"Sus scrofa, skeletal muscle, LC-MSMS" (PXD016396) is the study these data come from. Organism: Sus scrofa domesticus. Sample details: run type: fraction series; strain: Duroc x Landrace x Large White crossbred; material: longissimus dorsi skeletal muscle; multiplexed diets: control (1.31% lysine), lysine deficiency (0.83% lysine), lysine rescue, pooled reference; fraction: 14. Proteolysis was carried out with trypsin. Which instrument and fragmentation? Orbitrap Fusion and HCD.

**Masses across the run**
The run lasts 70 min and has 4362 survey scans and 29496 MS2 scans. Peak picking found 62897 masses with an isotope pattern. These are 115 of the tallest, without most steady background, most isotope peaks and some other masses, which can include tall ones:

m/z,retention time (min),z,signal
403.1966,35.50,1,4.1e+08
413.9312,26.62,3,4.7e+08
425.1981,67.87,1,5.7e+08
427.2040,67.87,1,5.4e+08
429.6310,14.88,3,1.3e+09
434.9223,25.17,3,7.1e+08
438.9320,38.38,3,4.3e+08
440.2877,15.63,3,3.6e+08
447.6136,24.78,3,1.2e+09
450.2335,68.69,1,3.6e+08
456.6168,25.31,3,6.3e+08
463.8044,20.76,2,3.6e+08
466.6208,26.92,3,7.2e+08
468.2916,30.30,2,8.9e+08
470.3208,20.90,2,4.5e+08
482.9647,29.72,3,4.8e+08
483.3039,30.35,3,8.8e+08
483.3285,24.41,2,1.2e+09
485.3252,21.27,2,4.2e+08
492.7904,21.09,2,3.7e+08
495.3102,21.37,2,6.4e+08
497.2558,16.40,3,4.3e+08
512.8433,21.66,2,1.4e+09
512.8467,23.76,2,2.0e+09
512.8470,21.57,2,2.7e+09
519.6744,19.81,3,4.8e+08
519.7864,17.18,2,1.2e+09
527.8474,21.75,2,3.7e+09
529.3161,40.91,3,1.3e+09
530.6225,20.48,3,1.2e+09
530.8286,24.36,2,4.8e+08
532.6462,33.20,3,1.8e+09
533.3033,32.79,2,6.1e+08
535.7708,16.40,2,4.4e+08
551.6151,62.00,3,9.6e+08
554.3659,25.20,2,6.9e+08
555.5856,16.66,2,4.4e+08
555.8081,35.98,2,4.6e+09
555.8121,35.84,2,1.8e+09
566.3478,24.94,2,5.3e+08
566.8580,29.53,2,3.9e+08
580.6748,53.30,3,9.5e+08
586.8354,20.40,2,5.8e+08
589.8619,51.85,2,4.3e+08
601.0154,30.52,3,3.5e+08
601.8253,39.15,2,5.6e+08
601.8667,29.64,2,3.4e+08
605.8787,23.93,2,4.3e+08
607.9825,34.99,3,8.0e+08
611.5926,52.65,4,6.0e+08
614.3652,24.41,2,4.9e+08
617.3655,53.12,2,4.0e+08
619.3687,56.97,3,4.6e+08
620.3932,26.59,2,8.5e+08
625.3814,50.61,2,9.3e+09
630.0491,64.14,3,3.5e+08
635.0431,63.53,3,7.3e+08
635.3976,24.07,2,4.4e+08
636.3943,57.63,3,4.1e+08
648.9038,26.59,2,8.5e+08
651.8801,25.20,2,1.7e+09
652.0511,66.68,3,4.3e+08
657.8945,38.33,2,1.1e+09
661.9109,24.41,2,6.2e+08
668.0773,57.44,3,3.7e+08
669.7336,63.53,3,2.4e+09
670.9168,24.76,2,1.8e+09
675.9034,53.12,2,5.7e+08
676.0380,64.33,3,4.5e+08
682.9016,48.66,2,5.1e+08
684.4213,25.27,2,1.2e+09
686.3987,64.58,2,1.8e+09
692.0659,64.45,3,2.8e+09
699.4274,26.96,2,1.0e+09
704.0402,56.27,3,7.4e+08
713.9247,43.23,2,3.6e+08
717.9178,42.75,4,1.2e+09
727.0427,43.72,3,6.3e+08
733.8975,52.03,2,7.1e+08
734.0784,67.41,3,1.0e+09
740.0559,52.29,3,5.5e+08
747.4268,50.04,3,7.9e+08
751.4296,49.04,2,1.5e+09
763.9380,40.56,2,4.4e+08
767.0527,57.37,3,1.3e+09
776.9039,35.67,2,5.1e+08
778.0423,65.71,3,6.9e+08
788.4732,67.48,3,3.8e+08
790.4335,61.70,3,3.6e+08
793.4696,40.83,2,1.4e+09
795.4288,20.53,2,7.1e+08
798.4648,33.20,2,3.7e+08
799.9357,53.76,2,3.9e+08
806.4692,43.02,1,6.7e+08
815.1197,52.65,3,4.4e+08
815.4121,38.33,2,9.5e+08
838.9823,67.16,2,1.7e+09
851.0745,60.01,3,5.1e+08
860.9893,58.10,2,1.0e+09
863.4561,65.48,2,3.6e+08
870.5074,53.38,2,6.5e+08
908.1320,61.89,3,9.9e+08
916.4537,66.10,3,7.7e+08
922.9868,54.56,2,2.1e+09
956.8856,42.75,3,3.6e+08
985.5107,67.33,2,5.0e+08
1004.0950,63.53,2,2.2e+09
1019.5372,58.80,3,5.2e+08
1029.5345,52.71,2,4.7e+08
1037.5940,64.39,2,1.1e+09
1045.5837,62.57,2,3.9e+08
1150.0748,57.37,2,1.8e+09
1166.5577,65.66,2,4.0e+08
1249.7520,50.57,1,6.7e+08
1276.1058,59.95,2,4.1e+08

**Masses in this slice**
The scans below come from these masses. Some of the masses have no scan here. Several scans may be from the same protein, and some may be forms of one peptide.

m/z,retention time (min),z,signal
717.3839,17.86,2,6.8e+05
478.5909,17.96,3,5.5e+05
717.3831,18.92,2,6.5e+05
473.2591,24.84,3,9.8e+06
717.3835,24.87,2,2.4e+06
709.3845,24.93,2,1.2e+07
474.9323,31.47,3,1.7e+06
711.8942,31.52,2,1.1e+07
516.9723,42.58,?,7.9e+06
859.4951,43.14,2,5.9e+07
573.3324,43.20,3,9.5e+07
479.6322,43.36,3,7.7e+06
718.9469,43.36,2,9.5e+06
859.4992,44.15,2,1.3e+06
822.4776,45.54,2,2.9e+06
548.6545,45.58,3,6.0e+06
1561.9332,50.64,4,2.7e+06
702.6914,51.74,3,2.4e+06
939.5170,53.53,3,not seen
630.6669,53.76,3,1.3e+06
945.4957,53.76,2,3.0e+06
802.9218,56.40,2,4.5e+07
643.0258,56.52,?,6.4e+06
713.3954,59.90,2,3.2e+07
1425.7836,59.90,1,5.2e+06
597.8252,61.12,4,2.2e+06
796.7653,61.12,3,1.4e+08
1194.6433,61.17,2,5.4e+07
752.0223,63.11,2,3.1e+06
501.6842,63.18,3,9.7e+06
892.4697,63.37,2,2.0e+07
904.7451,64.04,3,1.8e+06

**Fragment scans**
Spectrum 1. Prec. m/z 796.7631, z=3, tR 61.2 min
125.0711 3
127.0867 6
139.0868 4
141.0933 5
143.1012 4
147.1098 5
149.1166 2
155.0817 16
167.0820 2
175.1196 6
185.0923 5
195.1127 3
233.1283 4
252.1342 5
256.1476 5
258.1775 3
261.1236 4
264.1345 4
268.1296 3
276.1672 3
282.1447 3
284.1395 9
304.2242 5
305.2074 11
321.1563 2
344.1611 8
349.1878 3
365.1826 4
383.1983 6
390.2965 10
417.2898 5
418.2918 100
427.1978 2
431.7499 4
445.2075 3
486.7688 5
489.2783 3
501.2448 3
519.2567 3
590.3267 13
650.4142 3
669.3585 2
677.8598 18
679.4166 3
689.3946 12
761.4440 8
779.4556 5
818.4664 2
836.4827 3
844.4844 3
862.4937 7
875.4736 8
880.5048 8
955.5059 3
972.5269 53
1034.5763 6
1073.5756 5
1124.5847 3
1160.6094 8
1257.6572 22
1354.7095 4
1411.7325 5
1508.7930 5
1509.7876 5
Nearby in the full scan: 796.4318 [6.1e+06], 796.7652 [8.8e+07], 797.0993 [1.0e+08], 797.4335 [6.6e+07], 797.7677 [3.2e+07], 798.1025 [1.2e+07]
Ions assigned: 175.1196 [y1 +R]; 276.1672 [y2 +T]; 489.2783 [y4 +NV]; 590.3267 [y5 +T]; 689.3946 [y6 +V]; 875.4736 [y7 +W]; 972.5269 [y8 +P]; 486.7688 [y8 2+]; 1073.5756 [y9 +T]; 1160.6094 [y10 +S]; 1257.6572 [y11 +P]; 1354.7095 [y12 +P]; 677.8598 [y12 2+]; 1411.7325 [y13 +G]; 1508.7930 [y14 +P]; 418.2918 [b1 +[iTRAQ8plex]-L]; 779.4556 [b4 +PYT]; 880.5048 [b5 +T]; 1034.5763 [b7 +PG]; 955.5059 [y8-NH3]; 761.4440 [b4-H2O]; 862.4937 [b5-H2O]; 390.2965 [a1]; 650.4142 [a3]; 127.0867 [internal PG-CO]; 155.0817 [internal PG]; 167.0820 [internal PS-H2O]; 185.0923 [internal PS]; 195.1127 [internal PP]; 233.1283 [internal PY-CO]; 252.1342 [internal PGP]; 261.1236 [internal PY]; 264.1345 [internal PPS-H2O]; 282.1447 [internal PPS]; 284.1395 [internal PW]; 349.1878 [internal PGPP]; 501.2448 [internal WVTN]; 1509.7876 [y14 isotope]
Peptide call: [iTRAQ8plex]-LPYTTPGPPSTPWVTNVTR - 0.99
Source protein: Titin (A0A480SN35)

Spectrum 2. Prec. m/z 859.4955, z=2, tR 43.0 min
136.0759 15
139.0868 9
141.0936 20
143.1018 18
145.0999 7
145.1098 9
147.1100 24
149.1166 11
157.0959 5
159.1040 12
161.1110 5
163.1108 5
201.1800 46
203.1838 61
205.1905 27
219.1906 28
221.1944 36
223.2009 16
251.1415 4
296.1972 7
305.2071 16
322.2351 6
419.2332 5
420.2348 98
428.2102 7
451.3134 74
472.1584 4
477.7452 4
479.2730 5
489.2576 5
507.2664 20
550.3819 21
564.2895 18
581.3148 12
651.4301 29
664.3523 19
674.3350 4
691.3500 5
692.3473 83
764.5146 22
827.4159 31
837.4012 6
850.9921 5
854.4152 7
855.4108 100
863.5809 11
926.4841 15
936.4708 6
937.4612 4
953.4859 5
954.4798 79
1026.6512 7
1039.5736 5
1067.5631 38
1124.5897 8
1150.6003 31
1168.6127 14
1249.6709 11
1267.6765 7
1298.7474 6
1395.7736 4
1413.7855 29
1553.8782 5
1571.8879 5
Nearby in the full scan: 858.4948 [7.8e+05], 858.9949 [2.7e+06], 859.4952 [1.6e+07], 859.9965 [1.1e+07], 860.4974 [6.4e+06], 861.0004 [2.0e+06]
Ions assigned: 451.3134 [y1 +K[iTRAQ8plex]]; 550.3819 [y2 +V]; 651.4301 [y3 +T]; 764.5146 [y4 +L]; 863.5809 [y5 +V]; 1026.6512 [y6 +Y]; 1298.7474 [y9 +SGQ]; 420.2348 [b1 +[iTRAQ8plex]-D]; 507.2664 [b2 +S]; 564.2895 [b3 +G]; 692.3473 [b4 +Q]; 855.4108 [b5 +Y]; 954.4798 [b6 +V]; 1067.5631 [b7 +L]; 1168.6127 [b8 +T]; 1267.6765 [b9 +V]; 489.2576 [b2-H2O]; 674.3350 [b4-H2O]; 837.4012 [b5-H2O]; 936.4708 [b6-H2O]; 937.4612 [b6-NH3]; 1150.6003 [b8-H2O]; 1249.6709 [b9-H2O]; 479.2730 [a2]; 664.3523 [a4]; 827.4159 [a5]; 926.4841 [a6]; 850.9921 [precursor-NH3 2+]; 136.0759 [immonium Y]
Peptide call: [iTRAQ8plex]-DSGQYVLTVK[iTRAQ8plex] - 0.99
Source protein: Titin (A0A480SN35)

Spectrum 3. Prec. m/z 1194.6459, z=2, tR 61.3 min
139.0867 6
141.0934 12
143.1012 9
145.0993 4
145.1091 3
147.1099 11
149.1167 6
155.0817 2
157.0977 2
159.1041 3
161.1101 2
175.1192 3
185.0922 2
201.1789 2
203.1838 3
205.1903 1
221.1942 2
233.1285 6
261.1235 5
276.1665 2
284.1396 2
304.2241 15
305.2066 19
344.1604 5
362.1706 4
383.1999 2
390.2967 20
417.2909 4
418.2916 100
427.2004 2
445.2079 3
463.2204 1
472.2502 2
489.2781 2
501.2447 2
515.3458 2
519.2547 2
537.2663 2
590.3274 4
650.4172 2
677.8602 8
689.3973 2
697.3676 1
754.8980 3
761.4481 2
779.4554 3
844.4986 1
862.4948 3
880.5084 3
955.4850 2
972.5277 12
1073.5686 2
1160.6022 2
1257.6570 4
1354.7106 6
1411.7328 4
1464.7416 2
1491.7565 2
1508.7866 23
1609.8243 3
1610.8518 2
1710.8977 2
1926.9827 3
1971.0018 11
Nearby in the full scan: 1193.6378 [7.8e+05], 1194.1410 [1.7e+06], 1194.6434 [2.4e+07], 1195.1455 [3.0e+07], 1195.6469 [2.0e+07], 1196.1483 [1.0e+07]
Same neutral mass as scan 1, in a different charge state and at about the same time. Recurring here: scan 1's y8, y9, y10, y11, y12, y12 2+, y13 and y14.
Ions assigned: 175.1192 [y1 +R]; 276.1665 [y2 +T]; 489.2781 [y4 +NV]; 590.3274 [y5 +T]; 689.3973 [y6 +V]; 972.5277 [y8 +PW]; 1073.5686 [y9 +T]; 1160.6022 [y10 +S]; 1257.6570 [y11 +P]; 1354.7106 [y12 +P]; 677.8602 [y12 2+]; 1411.7328 [y13 +G]; 1508.7866 [y14 +P]; 754.8980 [y14 2+]; 1609.8243 [y15 +T]; 1710.8977 [y16 +T]; 1971.0018 [y18 +PY]; 418.2916 [b1 +[iTRAQ8plex]-L]; 515.3458 [b2 +P]; 779.4554 [b4 +YT]; 880.5084 [b5 +T]; 472.2502 [y4-NH3]; 697.3676 [y13-H2O 2+]; 1491.7565 [y14-NH3]; 761.4481 [b4-H2O]; 862.4948 [b5-H2O]; 390.2967 [a1]; 650.4172 [a3]; 155.0817 [internal PG]; 157.0977 [internal PS-CO]; 185.0922 [internal PS]; 233.1285 [internal PY-CO]; 261.1235 [internal PY]; 284.1396 [internal PW]; 344.1604 [internal PYT-H2O]; 362.1706 [internal PYT]; 463.2204 [internal PYTT]; 501.2447 [internal WVTN]; 537.2663 [internal PGPPST]
Peptide call: [iTRAQ8plex]-LPYTTPGPPSTPWVTNVTR - 0.99
Source protein: Titin (A0A480SN35)

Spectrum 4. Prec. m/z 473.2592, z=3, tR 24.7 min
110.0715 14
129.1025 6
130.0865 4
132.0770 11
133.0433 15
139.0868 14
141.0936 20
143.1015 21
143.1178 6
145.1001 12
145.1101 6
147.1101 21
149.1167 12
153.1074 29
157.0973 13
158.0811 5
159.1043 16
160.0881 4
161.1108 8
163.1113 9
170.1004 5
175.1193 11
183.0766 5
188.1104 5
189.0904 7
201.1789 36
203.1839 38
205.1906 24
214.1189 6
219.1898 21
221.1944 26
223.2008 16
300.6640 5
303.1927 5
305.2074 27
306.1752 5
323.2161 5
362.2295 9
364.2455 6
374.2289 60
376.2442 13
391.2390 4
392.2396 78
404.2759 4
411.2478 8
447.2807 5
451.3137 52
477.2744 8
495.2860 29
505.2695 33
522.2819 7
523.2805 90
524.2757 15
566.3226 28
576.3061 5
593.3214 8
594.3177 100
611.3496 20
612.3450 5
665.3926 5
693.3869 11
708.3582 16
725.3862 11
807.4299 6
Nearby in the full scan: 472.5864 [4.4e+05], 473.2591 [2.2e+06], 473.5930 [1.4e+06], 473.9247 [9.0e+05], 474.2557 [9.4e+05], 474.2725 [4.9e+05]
Ions assigned: 451.3137 [y1 +K[iTRAQ8plex]]; 611.3496 [y2 +C[Carbamidomethyl]]; 306.1752 [y2 2+]; 725.3862 [y3 +N]; 392.2396 [b1 +[iTRAQ8plex]-S]; 523.2805 [b2 +M]; 594.3177 [b3 +A]; 693.3869 [b4 +V]; 807.4299 [b5 +N]; 708.3582 [y3-NH3]; 505.2695 [b2-H2O]; 576.3061 [b3-H2O]; 364.2455 [a1]; 495.2860 [a2]; 566.3226 [a3]; 665.3926 [a4]; 214.1189 [internal VN]; 133.0433 [immonium C(cam)]
Peptide call: [iTRAQ8plex]-SMAVNC[Carbamidomethyl]K[iTRAQ8plex] - 0.99
Source protein: Titin (A0A480SN35)

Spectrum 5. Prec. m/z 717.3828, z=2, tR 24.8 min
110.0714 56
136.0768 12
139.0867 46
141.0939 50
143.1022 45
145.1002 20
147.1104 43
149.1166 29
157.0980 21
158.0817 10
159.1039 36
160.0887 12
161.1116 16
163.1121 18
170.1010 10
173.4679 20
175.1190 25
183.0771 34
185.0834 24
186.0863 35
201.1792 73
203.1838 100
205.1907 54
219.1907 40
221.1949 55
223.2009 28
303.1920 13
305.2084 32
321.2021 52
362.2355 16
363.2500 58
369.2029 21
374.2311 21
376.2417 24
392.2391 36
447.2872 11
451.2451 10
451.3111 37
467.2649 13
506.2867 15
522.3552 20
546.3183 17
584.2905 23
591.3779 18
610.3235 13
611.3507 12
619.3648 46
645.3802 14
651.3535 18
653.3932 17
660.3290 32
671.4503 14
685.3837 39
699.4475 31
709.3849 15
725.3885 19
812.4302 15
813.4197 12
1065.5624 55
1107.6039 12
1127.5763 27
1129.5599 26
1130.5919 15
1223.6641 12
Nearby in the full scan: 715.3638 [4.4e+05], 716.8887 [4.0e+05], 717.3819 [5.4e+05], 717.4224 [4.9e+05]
Relative to scan 4, the neutral mass is about 16.00 Da heavier. Recurring here: scan 4's b1, y1, y2 and y3. Shifted by that mass: scan 4's b3 to 610.3235, b4 to 709.3849.
Ions assigned: 451.3111 [y1 +K[iTRAQ8plex]]; 611.3507 [y2 +C[Carbamidomethyl]]; 725.3885 [y3 +N]; 392.2391 [b1 +[iTRAQ8plex]-S]; 610.3235 [b3 +M[Oxidation]A]; 709.3849 [b4 +V]; 546.3183 [b3-CH4SO]; 685.3837 [precursor-CH4SO 2+]
Peptide call: [iTRAQ8plex]-SM[Oxidation]AVNC[Carbamidomethyl]K[iTRAQ8plex] - 0.90
Source protein: Titin (A0A480SN35)

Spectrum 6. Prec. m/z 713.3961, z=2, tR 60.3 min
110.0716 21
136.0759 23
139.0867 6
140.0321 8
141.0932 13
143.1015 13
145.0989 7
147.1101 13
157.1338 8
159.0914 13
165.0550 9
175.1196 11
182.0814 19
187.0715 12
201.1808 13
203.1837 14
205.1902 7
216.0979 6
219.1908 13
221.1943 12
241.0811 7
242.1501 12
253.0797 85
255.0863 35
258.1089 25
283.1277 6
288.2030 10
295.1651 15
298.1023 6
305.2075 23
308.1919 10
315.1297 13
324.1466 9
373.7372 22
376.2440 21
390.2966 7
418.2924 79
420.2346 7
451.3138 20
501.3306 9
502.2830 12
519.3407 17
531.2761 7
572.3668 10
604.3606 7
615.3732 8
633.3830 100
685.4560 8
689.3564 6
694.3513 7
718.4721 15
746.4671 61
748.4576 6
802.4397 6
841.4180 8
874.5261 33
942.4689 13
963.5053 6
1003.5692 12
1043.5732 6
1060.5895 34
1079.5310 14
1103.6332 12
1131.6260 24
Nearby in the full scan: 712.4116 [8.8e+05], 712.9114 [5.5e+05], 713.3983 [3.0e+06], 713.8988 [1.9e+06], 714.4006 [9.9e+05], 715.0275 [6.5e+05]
Ions assigned: 182.0814 [y1 +Y]; 295.1651 [y2 +I]; 418.2924 [b1 +[iTRAQ8plex]-I]; 519.3407 [b2 +T]; 633.3830 [b3 +N]; 746.4671 [b4 +L]; 874.5261 [b5 +Q]; 1003.5692 [b6 +E]; 1060.5895 [b7 +G]; 1131.6260 [b8 +A]; 501.3306 [b2-H2O]; 615.3732 [b3-H2O]; 1043.5732 [b7-NH3]; 390.2966 [a1]; 718.4721 [a4]; 1103.6332 [a8]; 187.0715 [internal EG]; 216.0979 [internal TN]; 242.1501 [internal LQ]; 258.1089 [internal QE]; 315.1297 [internal QEG]; 136.0759 [immonium Y]
Peptide call: [iTRAQ8plex]-ITNLQEGAIY - 0.99
Source protein: Titin (A0A480SN35)

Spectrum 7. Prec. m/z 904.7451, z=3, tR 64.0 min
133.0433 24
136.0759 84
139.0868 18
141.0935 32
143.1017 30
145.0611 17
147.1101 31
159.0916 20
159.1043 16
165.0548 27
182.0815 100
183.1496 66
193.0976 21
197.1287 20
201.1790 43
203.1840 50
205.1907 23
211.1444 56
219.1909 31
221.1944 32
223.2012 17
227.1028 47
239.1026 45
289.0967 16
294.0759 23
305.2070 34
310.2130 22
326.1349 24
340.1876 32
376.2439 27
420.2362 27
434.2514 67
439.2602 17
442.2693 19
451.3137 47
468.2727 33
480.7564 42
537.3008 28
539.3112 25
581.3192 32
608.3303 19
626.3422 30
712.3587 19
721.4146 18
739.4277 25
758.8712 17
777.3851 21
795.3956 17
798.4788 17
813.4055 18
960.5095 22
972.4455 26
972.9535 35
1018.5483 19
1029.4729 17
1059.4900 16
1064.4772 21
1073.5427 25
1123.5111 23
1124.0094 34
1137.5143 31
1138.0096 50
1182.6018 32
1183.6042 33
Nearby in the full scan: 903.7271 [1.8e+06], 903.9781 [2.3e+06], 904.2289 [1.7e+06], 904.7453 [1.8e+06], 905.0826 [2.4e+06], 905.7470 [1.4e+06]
Ions assigned: 182.0815 [y1 +Y]; 239.1026 [y2 +G]; 326.1349 [y3 +S]; 434.2514 [b1 +[iTRAQ8plex]-E]; 581.3192 [b2 +F]; 712.3587 [b3 +M]; 813.4055 [b4 +T]; 972.4455 [b13 2+]; 1029.4729 [b15 2+ +GG]; 1137.5143 [b17 2+ +SE]; 795.3956 [b4-H2O]; 1064.4772 [b16-NH3 2+]; 133.0433 [immonium C(cam)]; 136.0759 [immonium Y]; 159.0916 [immonium W]; 972.9535 [b13 2+ isotope]; 1138.0096 [b17 2+ isotope]
Peptide call: [iTRAQ8plex]-EFMTLC[Carbamidomethyl]WSRPESDGGSEISGY - 0.99
Source protein: Titin (A0A480SN35)

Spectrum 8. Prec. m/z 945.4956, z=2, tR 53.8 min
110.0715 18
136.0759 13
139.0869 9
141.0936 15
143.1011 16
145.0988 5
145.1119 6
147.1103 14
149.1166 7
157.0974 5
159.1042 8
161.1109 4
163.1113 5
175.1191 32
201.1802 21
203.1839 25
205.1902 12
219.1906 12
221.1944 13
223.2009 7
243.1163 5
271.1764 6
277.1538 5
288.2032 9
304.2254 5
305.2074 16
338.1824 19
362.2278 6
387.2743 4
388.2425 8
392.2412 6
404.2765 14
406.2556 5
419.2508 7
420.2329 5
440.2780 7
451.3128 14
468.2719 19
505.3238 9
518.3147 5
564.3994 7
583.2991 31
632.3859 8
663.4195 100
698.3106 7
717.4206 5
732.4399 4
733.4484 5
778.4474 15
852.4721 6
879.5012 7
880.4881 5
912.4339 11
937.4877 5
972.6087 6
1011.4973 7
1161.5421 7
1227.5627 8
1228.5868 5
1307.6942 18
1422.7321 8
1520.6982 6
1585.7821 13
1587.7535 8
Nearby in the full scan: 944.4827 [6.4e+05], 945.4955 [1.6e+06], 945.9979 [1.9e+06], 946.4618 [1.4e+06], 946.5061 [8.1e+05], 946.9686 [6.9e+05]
Ions assigned: 175.1191 [y1 +R]; 288.2032 [y2 +L]; 387.2743 [y3 +V]; 663.4195 [y5 +YI]; 778.4474 [y6 +N[Deamidated]]; 879.5012 [y7 +T]; 1307.6942 [y12]; 1422.7321 [y13 +D]; 468.2719 [b1 +[iTRAQ8plex]-Y]; 583.2991 [b2 +D]; 912.4339 [b6]; 1011.4973 [b7 +V]; 1227.5627 [b9 +TN[Deamidated]]; 271.1764 [y2-NH3]; 1585.7821 [b12-NH3]; 440.2780 [a1]; 277.1538 [internal YI]; 136.0759 [immonium Y]
Peptide call: [iTRAQ8plex]-YDGGSQVTN[Deamidated]YIVLR - 0.99
Source protein: Titin (A0A480SN35)

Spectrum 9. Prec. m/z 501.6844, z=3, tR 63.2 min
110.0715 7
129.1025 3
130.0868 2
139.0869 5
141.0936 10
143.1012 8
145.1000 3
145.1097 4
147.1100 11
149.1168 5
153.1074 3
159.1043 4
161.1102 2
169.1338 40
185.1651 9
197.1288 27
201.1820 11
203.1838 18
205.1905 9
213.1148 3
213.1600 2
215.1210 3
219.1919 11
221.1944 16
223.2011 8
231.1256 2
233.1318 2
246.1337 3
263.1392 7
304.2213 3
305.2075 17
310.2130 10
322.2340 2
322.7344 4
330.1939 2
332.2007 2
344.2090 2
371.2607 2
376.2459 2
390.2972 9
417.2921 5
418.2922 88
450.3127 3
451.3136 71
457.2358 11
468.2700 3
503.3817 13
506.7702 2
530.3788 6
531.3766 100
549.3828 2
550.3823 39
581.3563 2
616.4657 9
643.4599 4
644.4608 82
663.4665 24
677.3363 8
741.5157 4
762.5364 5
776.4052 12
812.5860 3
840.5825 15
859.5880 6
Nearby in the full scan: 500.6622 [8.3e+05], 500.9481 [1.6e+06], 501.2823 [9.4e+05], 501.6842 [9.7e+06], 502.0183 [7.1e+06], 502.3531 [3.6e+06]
Ions assigned: 451.3136 [y1 +K[iTRAQ8plex]]; 550.3823 [y2 +V]; 663.4665 [y3 +L]; 762.5364 [y4 +V]; 859.5880 [y5 +P]; 418.2922 [b1 +[iTRAQ8plex]-L]; 531.3766 [b2 +L]; 644.4608 [b3 +L]; 741.5157 [b4 +P]; 840.5825 [b5 +V]; 390.2972 [a1]; 503.3817 [a2]; 616.4657 [a3]; 812.5860 [a5]; 169.1338 [internal PV-CO]; 185.1651 [internal VL-CO]; 197.1288 [internal PV]; 213.1600 [internal VL]; 310.2130 [internal LPV]
Peptide call: [iTRAQ8plex]-LLLPVLVK[iTRAQ8plex] - 0.99
Source protein: Titin (A0A480SN35)

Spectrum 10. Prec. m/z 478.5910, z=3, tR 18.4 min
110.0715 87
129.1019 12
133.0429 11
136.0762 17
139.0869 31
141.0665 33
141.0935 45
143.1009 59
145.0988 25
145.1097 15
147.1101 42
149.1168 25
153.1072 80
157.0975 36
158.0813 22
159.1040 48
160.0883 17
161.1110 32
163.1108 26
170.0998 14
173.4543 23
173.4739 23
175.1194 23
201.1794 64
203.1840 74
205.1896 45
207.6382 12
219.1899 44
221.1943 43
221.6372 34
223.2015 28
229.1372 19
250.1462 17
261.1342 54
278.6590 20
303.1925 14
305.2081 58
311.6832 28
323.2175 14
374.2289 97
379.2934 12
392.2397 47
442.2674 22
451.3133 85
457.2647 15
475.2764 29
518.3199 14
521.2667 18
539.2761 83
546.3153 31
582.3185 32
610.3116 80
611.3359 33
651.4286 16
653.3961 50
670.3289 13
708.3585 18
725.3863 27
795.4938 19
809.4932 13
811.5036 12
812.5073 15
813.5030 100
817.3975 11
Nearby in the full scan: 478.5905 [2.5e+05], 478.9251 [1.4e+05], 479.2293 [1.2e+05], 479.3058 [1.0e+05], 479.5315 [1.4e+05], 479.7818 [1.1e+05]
The same neutral mass as scan 5, in a different charge state, but 6 min earlier. Recurring here: that scan's b1, b3, y1, y2 and y3.
Ions assigned: 451.3133 [y1 +K[iTRAQ8plex]]; 611.3359 [y2 +C[Carbamidomethyl]]; 725.3863 [y3 +N]; 392.2397 [b1 +[iTRAQ8plex]-S]; 539.2761 [b2 +M[Oxidation]]; 610.3116 [b3 +A]; 708.3585 [y3-NH3]; 475.2764 [b2-CH4SO]; 521.2667 [b2-H2O]; 546.3153 [b3-CH4SO]; 582.3185 [a3]; 133.0429 [immonium C(cam)]; 305.2081 [cleaved tag]
Peptide call: [iTRAQ8plex]-SM[Oxidation]AVNC[Carbamidomethyl]K[iTRAQ8plex] - 0.95
Source protein: Titin (A0A480SN35)

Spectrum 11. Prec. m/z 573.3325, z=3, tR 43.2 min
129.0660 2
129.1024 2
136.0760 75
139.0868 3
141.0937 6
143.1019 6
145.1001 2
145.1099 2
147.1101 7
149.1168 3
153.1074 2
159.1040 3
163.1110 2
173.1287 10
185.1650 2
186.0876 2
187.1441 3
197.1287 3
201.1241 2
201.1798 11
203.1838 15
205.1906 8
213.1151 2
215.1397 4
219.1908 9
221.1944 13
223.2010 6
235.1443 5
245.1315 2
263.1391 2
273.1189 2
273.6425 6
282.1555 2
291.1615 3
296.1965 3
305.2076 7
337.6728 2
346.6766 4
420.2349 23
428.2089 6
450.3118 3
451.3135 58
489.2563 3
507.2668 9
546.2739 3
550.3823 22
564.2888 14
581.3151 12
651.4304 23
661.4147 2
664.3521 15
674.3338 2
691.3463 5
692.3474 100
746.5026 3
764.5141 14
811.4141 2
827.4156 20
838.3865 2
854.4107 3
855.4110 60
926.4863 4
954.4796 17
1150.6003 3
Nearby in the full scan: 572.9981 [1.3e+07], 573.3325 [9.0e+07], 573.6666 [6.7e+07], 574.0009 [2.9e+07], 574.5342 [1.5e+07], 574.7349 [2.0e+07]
Same neutral mass as scan 2, at another charge and at about the same time. The peaks in common include that scan's b3, b4, b5, b6, y1, y2, y3 and y4.
Ions assigned: 451.3135 [y1 +K[iTRAQ8plex]]; 550.3823 [y2 +V]; 651.4304 [y3 +T]; 764.5141 [y4 +L]; 420.2349 [b1 +[iTRAQ8plex]-D]; 507.2668 [b2 +S]; 564.2888 [b3 +G]; 692.3474 [b4 +Q]; 855.4110 [b5 +Y]; 954.4796 [b6 +V]; 746.5026 [y4-H2O]; 489.2563 [b2-H2O]; 546.2739 [b3-H2O]; 674.3338 [b4-H2O]; 838.3865 [b5-NH3]; 1150.6003 [b8-H2O]; 664.3521 [a4]; 827.4156 [a5]; 926.4863 [a6]; 173.1287 [internal TV-CO]; 186.0876 [internal GQ]; 187.1441 [internal LT-CO]; 197.1287 [internal LT-H2O]; 201.1241 [internal TV]; 215.1397 [internal LT]; 235.1443 [internal YV-CO]; 263.1391 [internal YV]; 273.1189 [internal SGQ]; 136.0760 [immonium Y]
Peptide call: [iTRAQ8plex]-DSGQYVLTVK[iTRAQ8plex] - 0.99
Source protein: Titin (A0A480SN35)

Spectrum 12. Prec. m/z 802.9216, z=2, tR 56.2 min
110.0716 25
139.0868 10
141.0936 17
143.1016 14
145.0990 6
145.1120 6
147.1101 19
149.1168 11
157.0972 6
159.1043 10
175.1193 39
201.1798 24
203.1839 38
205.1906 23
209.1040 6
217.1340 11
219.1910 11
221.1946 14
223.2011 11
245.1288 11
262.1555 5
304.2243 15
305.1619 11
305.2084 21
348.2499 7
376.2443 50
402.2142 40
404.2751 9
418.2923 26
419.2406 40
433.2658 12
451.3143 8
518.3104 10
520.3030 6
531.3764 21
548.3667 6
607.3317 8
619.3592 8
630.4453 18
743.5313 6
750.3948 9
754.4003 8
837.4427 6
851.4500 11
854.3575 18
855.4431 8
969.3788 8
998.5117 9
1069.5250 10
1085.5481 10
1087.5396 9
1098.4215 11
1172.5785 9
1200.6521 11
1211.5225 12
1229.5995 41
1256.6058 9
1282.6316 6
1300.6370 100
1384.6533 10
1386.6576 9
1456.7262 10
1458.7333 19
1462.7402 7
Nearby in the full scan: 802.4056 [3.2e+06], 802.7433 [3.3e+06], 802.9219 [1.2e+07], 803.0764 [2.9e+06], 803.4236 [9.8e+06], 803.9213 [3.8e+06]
Ions assigned: 175.1193 [y1 +R]; 419.2406 [y3 +PF]; 518.3104 [y4 +V]; 619.3592 [y5 +T]; 750.3948 [y6 +M]; 851.4500 [y7 +T]; 998.5117 [y8 +F]; 1085.5481 [y9 +S]; 1172.5785 [y10 +S]; 1229.5995 [y11 +G]; 376.2443 [b1 +[iTRAQ8plex]-A]; 433.2658 [b2 +G]; 520.3030 [b3 +S]; 607.3317 [b4 +S]; 754.4003 [b5 +F]; 855.4431 [b6 +T]; 1087.5396 [b8 +MT]; 305.1619 [y2-NH3]; 402.2142 [y3-NH3]; 837.4427 [b6-H2O]; 1069.5250 [b8-H2O]; 348.2499 [a1]
Peptide call: [iTRAQ8plex]-AGSSFTMTVPFR - 0.99
Source protein: Titin (A0A480SN35)

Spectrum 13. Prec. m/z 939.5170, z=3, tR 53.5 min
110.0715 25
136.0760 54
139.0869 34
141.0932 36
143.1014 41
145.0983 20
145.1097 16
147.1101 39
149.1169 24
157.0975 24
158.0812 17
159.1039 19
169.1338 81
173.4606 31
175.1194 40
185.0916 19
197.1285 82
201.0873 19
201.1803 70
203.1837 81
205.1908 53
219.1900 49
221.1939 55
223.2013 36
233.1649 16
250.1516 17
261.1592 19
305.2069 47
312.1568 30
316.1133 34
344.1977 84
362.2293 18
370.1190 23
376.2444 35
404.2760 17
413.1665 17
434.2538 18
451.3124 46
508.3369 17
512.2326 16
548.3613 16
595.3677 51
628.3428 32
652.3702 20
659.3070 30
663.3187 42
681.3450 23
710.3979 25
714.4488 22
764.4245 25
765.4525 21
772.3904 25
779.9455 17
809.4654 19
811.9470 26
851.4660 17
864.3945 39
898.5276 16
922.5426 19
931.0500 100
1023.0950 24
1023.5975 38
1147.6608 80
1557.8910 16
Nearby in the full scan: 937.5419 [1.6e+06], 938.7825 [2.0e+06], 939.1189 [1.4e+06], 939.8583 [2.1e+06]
Ions assigned: 451.3124 [y1 +K[iTRAQ8plex]]; 508.3369 [y2 +G]; 595.3677 [y3 +S]; 710.3979 [y4 +D]; 809.4654 [y5 +V]; 922.5426 [y6 +I]; 1147.6608 [y8 +PQ]; 931.0500 [y12 2+]; 1023.0950 [y14 2+ +PS]; 201.0873 [b2 +AE]; 316.1133 [b3 +D]; 413.1665 [b4 +P]; 512.2326 [b5 +V]; 659.3070 [b6 +F]; 772.3904 [b7 +L]; 312.1568 [internal DPV]; 344.1977 [internal PVF]; 714.4488 [internal PPSK[iTRAQ8plex]]; 898.5276 [internal PSPPSK[iTRAQ8plex]]; 1023.5975 [y14 2+ isotope]
Peptide call: AEDPVFLPSPPSK[iTRAQ8plex]PQIVDSGK[iTRAQ8plex] - 0.99
Source protein: Titin (A0A480SN35)

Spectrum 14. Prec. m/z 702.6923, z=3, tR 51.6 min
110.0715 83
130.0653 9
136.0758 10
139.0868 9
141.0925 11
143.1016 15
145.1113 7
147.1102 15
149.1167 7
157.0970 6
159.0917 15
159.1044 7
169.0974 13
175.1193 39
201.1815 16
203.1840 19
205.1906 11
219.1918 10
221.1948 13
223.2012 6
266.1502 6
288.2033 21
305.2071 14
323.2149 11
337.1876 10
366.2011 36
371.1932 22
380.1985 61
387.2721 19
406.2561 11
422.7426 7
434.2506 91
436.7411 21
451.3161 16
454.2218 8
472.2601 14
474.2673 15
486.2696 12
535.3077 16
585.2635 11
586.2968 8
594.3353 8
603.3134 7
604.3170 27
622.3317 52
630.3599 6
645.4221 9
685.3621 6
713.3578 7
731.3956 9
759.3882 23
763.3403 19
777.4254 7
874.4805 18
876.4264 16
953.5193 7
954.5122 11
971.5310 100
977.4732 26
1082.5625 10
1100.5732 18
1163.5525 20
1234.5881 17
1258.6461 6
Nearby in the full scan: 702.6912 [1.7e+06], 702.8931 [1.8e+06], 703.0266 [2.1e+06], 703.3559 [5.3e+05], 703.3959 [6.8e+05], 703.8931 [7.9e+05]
Ions assigned: 175.1193 [y1 +R]; 288.2033 [y2 +L]; 474.2673 [y4 +GE]; 603.3134 [y5 +E]; 763.3403 [y6 +C[Carbamidomethyl]]; 876.4264 [y7 +I]; 977.4732 [y8 +T]; 1163.5525 [y9 +W]; 1234.5881 [y10 +A]; 434.2506 [b1 +[iTRAQ8plex]-E]; 535.3077 [b2 +T]; 622.3317 [b3 +S]; 759.3882 [b4 +H]; 380.1985 [b4 2+]; 436.7411 [b5 2+ +L]; 472.2601 [b6 2+ +A]; 604.3170 [b3-H2O]; 371.1932 [b4-H2O 2+]; 406.2561 [a1]; 594.3353 [a3]; 731.3956 [a4]; 110.0715 [immonium H]; 159.0917 [immonium W]
Peptide call: [iTRAQ8plex]-ETSHLAWTIC[Carbamidomethyl]EGELR - 0.99
Source protein: Titin (A0A480SN35)

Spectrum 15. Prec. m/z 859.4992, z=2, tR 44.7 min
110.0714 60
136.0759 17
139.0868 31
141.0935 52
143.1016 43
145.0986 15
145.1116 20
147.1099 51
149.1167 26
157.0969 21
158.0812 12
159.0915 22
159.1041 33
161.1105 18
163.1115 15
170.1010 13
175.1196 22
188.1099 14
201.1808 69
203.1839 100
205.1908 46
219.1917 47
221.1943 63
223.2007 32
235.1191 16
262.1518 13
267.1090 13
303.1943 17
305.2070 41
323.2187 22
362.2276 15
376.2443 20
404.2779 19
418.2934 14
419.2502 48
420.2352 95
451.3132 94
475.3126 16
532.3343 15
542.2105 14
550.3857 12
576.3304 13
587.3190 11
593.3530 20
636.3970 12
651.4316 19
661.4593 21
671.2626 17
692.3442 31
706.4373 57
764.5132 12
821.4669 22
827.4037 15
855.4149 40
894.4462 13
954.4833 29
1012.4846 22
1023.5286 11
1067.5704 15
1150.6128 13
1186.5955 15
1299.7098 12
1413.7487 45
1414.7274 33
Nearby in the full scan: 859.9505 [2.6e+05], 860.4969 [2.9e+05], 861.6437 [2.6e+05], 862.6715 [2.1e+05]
The same precursor as scan 2, but 2 min later. Shared peaks include scan 2's b4, b5, b6, b7, y1, y2, y3 and y4.
Ions assigned: 451.3132 [y1 +K[iTRAQ8plex]]; 550.3857 [y2 +V]; 651.4316 [y3 +T]; 764.5132 [y4 +L]; 420.2352 [b1 +[iTRAQ8plex]-D]; 692.3442 [b4 +SGQ]; 855.4149 [b5 +Y]; 954.4833 [b6 +V]; 1067.5704 [b7 +L]; 1150.6128 [b8-H2O]; 136.0759 [immonium Y]
Peptide call: [iTRAQ8plex]-DSGQYVLTVK[iTRAQ8plex] - 0.99
Source protein: Titin (A0A480SN35)

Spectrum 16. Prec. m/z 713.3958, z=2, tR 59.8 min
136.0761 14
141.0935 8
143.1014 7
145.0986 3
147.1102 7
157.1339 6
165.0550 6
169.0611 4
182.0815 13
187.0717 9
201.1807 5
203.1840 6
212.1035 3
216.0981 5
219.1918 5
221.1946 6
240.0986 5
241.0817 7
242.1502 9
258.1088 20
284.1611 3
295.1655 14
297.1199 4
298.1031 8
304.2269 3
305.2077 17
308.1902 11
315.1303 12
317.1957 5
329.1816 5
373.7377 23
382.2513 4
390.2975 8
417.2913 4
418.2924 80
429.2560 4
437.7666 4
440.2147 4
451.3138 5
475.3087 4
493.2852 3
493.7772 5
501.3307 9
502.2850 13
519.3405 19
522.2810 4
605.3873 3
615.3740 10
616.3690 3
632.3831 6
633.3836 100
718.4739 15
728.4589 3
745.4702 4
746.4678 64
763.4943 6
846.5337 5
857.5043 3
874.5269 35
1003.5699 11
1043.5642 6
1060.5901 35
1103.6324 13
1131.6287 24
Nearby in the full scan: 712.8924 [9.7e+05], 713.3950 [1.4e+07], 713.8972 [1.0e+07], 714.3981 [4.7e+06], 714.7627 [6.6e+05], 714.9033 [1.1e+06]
Same precursor as scan 6 and at about the same time. Recurring here: that scan's b3, b4, b5, b6, b7, b8, y1 and y2.
Ions assigned: 182.0815 [y1 +Y]; 295.1655 [y2 +I]; 418.2924 [b1 +[iTRAQ8plex]-I]; 519.3405 [b2 +T]; 633.3836 [b3 +N]; 746.4678 [b4 +L]; 874.5269 [b5 +Q]; 1003.5699 [b6 +E]; 1060.5901 [b7 +G]; 1131.6287 [b8 +A]; 501.3307 [b2-H2O]; 615.3740 [b3-H2O]; 728.4589 [b4-H2O]; 857.5043 [b5-NH3]; 1043.5642 [b7-NH3]; 390.2975 [a1]; 605.3873 [a3]; 718.4739 [a4]; 846.5337 [a5]; 1103.6324 [a8]; 169.0611 [internal EG-H2O]; 187.0717 [internal EG]; 216.0981 [internal TN]; 240.0986 [internal QE-H2O]; 242.1502 [internal LQ]; 258.1088 [internal QE]; 297.1199 [internal QEG-H2O]; 315.1303 [internal QEG]; 329.1816 [internal TNL]; 136.0761 [immonium Y]
Peptide call: [iTRAQ8plex]-ITNLQEGAIY - 0.99
Source protein: Titin (A0A480SN35)

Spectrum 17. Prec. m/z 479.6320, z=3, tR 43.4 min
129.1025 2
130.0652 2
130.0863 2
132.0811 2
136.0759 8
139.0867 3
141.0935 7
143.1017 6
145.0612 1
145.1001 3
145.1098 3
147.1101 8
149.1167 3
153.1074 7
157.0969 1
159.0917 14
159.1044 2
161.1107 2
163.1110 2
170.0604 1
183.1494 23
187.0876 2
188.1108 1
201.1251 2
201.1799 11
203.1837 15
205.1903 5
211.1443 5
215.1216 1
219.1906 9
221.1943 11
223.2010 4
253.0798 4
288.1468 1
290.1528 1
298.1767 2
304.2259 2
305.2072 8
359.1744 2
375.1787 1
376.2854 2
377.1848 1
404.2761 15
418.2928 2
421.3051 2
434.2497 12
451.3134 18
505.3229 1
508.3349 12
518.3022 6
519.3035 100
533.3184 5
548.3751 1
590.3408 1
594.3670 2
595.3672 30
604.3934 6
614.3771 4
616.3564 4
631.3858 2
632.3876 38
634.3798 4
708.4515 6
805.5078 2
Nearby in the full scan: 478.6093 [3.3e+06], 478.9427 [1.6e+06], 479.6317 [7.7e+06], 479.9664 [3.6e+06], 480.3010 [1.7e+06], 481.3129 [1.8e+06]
Ions assigned: 451.3134 [y1 +K[iTRAQ8plex]]; 508.3349 [y2 +G]; 595.3672 [y3 +S]; 708.4515 [y4 +I]; 805.5078 [y5 +P]; 404.2761 [b1 +[iTRAQ8plex]-V]; 519.3035 [b2 +D]; 632.3876 [b3 +I]; 614.3771 [b3-H2O]; 376.2854 [a1]; 604.3934 [a3]; 145.0612 [internal SG]; 183.1494 [internal IP-CO]; 211.1443 [internal IP]
Peptide call: [iTRAQ8plex]-VDIPISGK[iTRAQ8plex] - 0.99
Source protein: Titin (A0A480SN35)

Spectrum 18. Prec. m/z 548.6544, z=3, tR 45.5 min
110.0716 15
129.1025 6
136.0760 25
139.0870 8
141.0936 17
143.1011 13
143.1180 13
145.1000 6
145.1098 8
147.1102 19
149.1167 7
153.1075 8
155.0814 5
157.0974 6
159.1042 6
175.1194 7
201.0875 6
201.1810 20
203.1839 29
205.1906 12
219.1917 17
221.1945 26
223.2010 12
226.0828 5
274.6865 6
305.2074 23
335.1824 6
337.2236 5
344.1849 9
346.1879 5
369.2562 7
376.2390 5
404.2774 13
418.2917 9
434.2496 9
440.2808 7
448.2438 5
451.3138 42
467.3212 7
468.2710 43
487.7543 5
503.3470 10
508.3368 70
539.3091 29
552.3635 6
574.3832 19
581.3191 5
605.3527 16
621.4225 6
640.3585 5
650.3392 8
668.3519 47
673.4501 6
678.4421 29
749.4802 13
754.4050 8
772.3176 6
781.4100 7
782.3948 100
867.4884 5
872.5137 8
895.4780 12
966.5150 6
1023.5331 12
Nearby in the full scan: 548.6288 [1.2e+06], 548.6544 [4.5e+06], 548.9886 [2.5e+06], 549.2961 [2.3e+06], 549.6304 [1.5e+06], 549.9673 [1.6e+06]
Ions assigned: 451.3138 [y1 +K[iTRAQ8plex]]; 508.3368 [y2 +G]; 621.4225 [y3 +I]; 678.4421 [y4 +G]; 749.4802 [y5 +A]; 468.2710 [b1 +[iTRAQ8plex]-Y]; 539.3091 [b2 +A]; 668.3519 [b3 +E]; 782.3948 [b4 +N]; 895.4780 [b5 +I]; 966.5150 [b6 +A]; 1023.5331 [b7 +G]; 650.3392 [b3-H2O]; 440.2808 [a1]; 640.3585 [a3]; 754.4050 [a4]; 867.4884 [a5]; 201.0875 [internal AE]; 136.0760 [immonium Y]
Peptide call: [iTRAQ8plex]-YAENIAGIGK[iTRAQ8plex] - 0.99
Source protein: Titin (A0A480SN35)

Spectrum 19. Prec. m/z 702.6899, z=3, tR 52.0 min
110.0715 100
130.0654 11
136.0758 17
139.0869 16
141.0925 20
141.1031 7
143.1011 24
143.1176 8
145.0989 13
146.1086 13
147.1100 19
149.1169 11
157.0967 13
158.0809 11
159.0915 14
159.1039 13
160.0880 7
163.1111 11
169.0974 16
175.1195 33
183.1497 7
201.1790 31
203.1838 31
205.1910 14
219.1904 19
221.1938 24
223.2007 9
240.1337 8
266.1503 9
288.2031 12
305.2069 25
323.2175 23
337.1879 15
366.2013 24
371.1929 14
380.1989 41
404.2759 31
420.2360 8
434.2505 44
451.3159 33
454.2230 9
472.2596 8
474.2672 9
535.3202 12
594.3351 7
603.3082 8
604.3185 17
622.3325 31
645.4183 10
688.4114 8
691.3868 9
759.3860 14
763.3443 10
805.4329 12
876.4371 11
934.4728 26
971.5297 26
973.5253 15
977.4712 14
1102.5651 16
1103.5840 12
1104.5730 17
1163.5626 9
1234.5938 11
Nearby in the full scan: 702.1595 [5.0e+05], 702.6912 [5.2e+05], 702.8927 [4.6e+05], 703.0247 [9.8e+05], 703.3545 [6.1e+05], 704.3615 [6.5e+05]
The same precursor as scan 14 and at about the same time. The peaks in common include scan 14's y2, y4, y5, y6, y7, y8, y9 and y10.
Ions assigned: 175.1195 [y1 +R]; 288.2031 [y2 +L]; 474.2672 [y4 +GE]; 603.3082 [y5 +E]; 763.3443 [y6 +C[Carbamidomethyl]]; 876.4371 [y7 +I]; 977.4712 [y8 +T]; 1163.5626 [y9 +W]; 1234.5938 [y10 +A]; 434.2505 [b1 +[iTRAQ8plex]-E]; 622.3325 [b3 +TS]; 759.3860 [b4 +H]; 380.1989 [b4 2+]; 472.2596 [b6 2+ +LA]; 604.3185 [b3-H2O]; 371.1929 [b4-H2O 2+]; 594.3351 [a3]; 110.0715 [immonium H]; 159.0915 [immonium W]
Peptide call: [iTRAQ8plex]-ETSHLAWTIC[Carbamidomethyl]EGELR - 0.99
Source protein: Titin (A0A480SN35)

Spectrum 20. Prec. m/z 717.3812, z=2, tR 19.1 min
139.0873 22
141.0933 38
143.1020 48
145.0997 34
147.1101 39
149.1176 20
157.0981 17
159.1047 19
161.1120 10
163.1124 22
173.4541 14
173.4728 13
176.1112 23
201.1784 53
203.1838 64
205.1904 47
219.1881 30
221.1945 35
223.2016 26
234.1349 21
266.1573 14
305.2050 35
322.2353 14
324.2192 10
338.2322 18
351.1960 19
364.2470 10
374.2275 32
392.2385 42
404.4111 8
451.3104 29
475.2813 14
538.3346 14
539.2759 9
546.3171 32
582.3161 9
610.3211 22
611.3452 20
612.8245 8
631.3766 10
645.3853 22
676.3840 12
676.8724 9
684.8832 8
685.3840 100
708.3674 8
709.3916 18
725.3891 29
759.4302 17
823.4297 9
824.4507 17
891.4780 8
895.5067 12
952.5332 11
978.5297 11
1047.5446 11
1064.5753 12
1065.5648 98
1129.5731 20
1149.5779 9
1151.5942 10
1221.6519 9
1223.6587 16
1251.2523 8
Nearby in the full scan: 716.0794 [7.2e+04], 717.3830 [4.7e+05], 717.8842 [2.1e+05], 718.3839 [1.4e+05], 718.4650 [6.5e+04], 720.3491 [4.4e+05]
The same precursor as scan 5, but 6 min earlier. The peaks in common include that scan's b1, b3, b4, y1, y2 and y3.
Ions assigned: 451.3104 [y1 +K[iTRAQ8plex]]; 611.3452 [y2 +C[Carbamidomethyl]]; 725.3891 [y3 +N]; 824.4507 [y4 +V]; 895.5067 [y5 +A]; 392.2385 [b1 +[iTRAQ8plex]-S]; 539.2759 [b2 +M[Oxidation]]; 610.3211 [b3 +A]; 709.3916 [b4 +V]; 823.4297 [b5 +N]; 708.3674 [y3-NH3]; 978.5297 [y6-CH4SO]; 475.2813 [b2-CH4SO]; 546.3171 [b3-CH4SO]; 645.3853 [b4-CH4SO]; 759.4302 [b5-CH4SO]; 364.2470 [a1]; 582.3161 [a3]; 685.3840 [precursor-CH4SO 2+]
Peptide call: [iTRAQ8plex]-SM[Oxidation]AVNC[Carbamidomethyl]K[iTRAQ8plex] - 0.99
Source protein: Titin (A0A480SN35)

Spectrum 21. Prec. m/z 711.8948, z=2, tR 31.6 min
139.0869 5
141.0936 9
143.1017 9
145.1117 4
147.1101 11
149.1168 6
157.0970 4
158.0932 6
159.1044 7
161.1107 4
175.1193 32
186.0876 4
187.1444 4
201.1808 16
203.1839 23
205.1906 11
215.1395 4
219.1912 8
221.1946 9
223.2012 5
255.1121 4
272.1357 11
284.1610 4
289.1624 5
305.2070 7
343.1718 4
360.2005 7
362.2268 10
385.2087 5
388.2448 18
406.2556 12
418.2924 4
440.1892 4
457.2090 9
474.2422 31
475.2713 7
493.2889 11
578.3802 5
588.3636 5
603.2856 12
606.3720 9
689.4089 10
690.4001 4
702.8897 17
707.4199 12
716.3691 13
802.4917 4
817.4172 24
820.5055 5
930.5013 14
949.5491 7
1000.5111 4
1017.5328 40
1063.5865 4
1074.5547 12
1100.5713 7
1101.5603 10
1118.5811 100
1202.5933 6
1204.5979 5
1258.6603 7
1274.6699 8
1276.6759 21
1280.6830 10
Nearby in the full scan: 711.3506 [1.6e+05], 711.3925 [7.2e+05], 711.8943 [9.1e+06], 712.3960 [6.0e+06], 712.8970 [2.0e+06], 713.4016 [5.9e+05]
Ions assigned: 175.1193 [y1 +R]; 289.1624 [y2 +N]; 360.2005 [y3 +A]; 474.2422 [y4 +N]; 603.2856 [y5 +E]; 716.3691 [y6 +I]; 817.4172 [y7 +T]; 930.5013 [y8 +L]; 1017.5328 [y9 +S]; 406.2556 [b1 +[iTRAQ8plex]-T]; 493.2889 [b2 +S]; 606.3720 [b3 +L]; 707.4199 [b4 +T]; 820.5055 [b5 +I]; 949.5491 [b6 +E]; 1063.5865 [b7 +N]; 158.0932 [y1-NH3]; 272.1357 [y2-NH3]; 343.1718 [y3-NH3]; 1000.5111 [y9-NH3]; 588.3636 [b3-H2O]; 689.4089 [b4-H2O]; 802.4917 [b5-H2O]; 578.3802 [a3]; 702.8897 [precursor-H2O 2+]; 186.0876 [internal NA]; 187.1444 [internal LT-CO]; 215.1395 [internal LT]
Peptide call: [iTRAQ8plex]-TSLTIENANR - 0.99
Source protein: Titin (A0A480SN35)

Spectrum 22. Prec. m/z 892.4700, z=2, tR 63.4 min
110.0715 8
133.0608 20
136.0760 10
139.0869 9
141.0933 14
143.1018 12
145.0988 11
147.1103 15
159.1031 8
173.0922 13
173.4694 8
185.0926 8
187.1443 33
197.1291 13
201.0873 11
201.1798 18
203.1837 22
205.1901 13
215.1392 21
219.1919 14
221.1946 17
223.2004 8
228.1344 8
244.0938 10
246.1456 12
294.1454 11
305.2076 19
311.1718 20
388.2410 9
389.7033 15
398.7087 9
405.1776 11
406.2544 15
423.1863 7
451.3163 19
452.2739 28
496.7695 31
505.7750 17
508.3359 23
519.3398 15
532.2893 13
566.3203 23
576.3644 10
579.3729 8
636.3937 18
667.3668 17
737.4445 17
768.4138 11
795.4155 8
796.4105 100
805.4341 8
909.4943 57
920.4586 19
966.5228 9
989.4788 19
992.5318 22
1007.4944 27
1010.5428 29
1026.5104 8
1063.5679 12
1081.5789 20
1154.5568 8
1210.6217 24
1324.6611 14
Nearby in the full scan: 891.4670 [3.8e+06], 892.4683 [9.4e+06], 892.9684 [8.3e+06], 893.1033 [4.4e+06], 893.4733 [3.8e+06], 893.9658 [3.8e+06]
Ions assigned: 133.0608 [y1 +N]; 246.1456 [y2 +I]; 566.3203 [b2 +[iTRAQ8plex]-FN]; 667.3668 [b3 +T]; 796.4105 [b4 +E]; 909.4943 [b5 +I]; 1010.5428 [b6 +T]; 1081.5789 [b7 +A]; 1210.6217 [b8 +E]; 1324.6611 [b9 +N]; 228.1344 [y2-H2O]; 992.5318 [b6-H2O]; 1063.5679 [b7-H2O]; 768.4138 [a4]
Peptide call: [iTRAQ8plex]-FNTEITAENLTIN - 0.99
Source protein: Titin (A0A480SN35)

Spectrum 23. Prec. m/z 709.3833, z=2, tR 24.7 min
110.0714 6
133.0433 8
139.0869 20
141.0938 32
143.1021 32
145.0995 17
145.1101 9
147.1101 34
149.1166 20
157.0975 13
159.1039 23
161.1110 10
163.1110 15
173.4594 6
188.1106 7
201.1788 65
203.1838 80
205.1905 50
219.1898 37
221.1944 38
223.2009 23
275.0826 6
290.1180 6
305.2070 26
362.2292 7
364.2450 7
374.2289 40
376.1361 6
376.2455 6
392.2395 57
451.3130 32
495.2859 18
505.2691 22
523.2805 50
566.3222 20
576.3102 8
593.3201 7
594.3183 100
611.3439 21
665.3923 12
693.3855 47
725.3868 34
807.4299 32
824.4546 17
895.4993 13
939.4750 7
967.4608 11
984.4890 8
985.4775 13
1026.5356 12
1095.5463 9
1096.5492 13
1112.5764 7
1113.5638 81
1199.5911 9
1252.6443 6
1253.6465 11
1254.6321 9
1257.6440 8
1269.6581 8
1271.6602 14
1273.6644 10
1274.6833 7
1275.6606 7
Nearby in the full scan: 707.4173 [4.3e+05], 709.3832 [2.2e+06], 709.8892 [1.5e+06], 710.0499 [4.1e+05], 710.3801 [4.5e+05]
Same neutral mass as scan 4, in a different charge state and at about the same time. Shared peaks include scan 4's b1, b2, b3, b4, b5, y1, y2 and y3.
Ions assigned: 451.3130 [y1 +K[iTRAQ8plex]]; 611.3439 [y2 +C[Carbamidomethyl]]; 725.3868 [y3 +N]; 824.4546 [y4 +V]; 895.4993 [y5 +A]; 1026.5356 [y6 +M]; 392.2395 [b1 +[iTRAQ8plex]-S]; 523.2805 [b2 +M]; 594.3183 [b3 +A]; 693.3855 [b4 +V]; 807.4299 [b5 +N]; 967.4608 [b6 +C[Carbamidomethyl]]; 505.2691 [b2-H2O]; 576.3102 [b3-H2O]; 364.2450 [a1]; 495.2859 [a2]; 566.3222 [a3]; 665.3923 [a4]; 133.0433 [immonium C(cam)]
Peptide call: [iTRAQ8plex]-SMAVNC[Carbamidomethyl]K[iTRAQ8plex] - 0.99
Source protein: Titin (A0A480SN35)

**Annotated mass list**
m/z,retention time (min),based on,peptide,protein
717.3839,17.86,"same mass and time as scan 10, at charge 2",[iTRAQ8plex]-SM[Oxidation]AVNC[Carbamidomethyl]K[iTRAQ8plex],Titin (A0A480SN35)
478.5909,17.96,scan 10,[iTRAQ8plex]-SM[Oxidation]AVNC[Carbamidomethyl]K[iTRAQ8plex],Titin (A0A480SN35)
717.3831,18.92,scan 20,[iTRAQ8plex]-SM[Oxidation]AVNC[Carbamidomethyl]K[iTRAQ8plex],Titin (A0A480SN35)
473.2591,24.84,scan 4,[iTRAQ8plex]-SMAVNC[Carbamidomethyl]K[iTRAQ8plex],Titin (A0A480SN35)
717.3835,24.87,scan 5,[iTRAQ8plex]-SM[Oxidation]AVNC[Carbamidomethyl]K[iTRAQ8plex],Titin (A0A480SN35)
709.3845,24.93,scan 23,[iTRAQ8plex]-SMAVNC[Carbamidomethyl]K[iTRAQ8plex],Titin (A0A480SN35)
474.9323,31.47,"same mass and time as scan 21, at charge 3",[iTRAQ8plex]-TSLTIENANR,Titin (A0A480SN35)
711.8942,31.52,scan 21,[iTRAQ8plex]-TSLTIENANR,Titin (A0A480SN35)
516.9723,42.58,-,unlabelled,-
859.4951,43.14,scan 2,[iTRAQ8plex]-DSGQYVLTVK[iTRAQ8plex],Titin (A0A480SN35)
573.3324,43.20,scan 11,[iTRAQ8plex]-DSGQYVLTVK[iTRAQ8plex],Titin (A0A480SN35)
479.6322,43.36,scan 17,[iTRAQ8plex]-VDIPISGK[iTRAQ8plex],Titin (A0A480SN35)
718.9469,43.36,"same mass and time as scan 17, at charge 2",[iTRAQ8plex]-VDIPISGK[iTRAQ8plex],Titin (A0A480SN35)
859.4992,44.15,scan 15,[iTRAQ8plex]-DSGQYVLTVK[iTRAQ8plex],Titin (A0A480SN35)
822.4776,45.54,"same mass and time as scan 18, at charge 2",[iTRAQ8plex]-YAENIAGIGK[iTRAQ8plex],Titin (A0A480SN35)
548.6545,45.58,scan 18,[iTRAQ8plex]-YAENIAGIGK[iTRAQ8plex],Titin (A0A480SN35)
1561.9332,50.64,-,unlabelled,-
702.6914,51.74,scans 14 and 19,[iTRAQ8plex]-ETSHLAWTIC[Carbamidomethyl]EGELR,Titin (A0A480SN35)
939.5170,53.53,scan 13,AEDPVFLPSPPSK[iTRAQ8plex]PQIVDSGK[iTRAQ8plex],Titin (A0A480SN35)
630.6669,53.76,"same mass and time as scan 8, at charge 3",[iTRAQ8plex]-YDGGSQVTN[Deamidated]YIVLR,Titin (A0A480SN35)
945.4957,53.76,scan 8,[iTRAQ8plex]-YDGGSQVTN[Deamidated]YIVLR,Titin (A0A480SN35)
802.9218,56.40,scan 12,[iTRAQ8plex]-AGSSFTMTVPFR,Titin (A0A480SN35)
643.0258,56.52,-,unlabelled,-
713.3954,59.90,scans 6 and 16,[iTRAQ8plex]-ITNLQEGAIY,Titin (A0A480SN35)
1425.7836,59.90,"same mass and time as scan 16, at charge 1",[iTRAQ8plex]-ITNLQEGAIY,Titin (A0A480SN35)
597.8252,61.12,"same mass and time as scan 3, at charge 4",[iTRAQ8plex]-LPYTTPGPPSTPWVTNVTR,Titin (A0A480SN35)
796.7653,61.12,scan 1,[iTRAQ8plex]-LPYTTPGPPSTPWVTNVTR,Titin (A0A480SN35)
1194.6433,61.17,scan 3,[iTRAQ8plex]-LPYTTPGPPSTPWVTNVTR,Titin (A0A480SN35)
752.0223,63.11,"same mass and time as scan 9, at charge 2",[iTRAQ8plex]-LLLPVLVK[iTRAQ8plex],Titin (A0A480SN35)
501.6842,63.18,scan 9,[iTRAQ8plex]-LLLPVLVK[iTRAQ8plex],Titin (A0A480SN35)
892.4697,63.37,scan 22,[iTRAQ8plex]-FNTEITAENLTIN,Titin (A0A480SN35)
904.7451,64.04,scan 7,[iTRAQ8plex]-EFMTLC[Carbamidomethyl]WSRPESDGGSEISGY,Titin (A0A480SN35)

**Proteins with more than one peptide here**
- Scans 1, 2, 3, 4, 5, 6, 7, 8, 9, 10, 11, 12, 13, 14, 15, 16, 17, 18, 19, 20, 21, 22 and 23: 14 peptides of Titin (A0A480SN35). These scans cover residues 20437-20446, 20631-20640, 20647-20653, 20699-20713, 20772-20792, 20852-20872, 20975-20986, 21015-21024, 21113-21122, 21236-21243, 21271-21278, 21298-21310, 21371-21384 and 21440-21458 of its 28113 residues.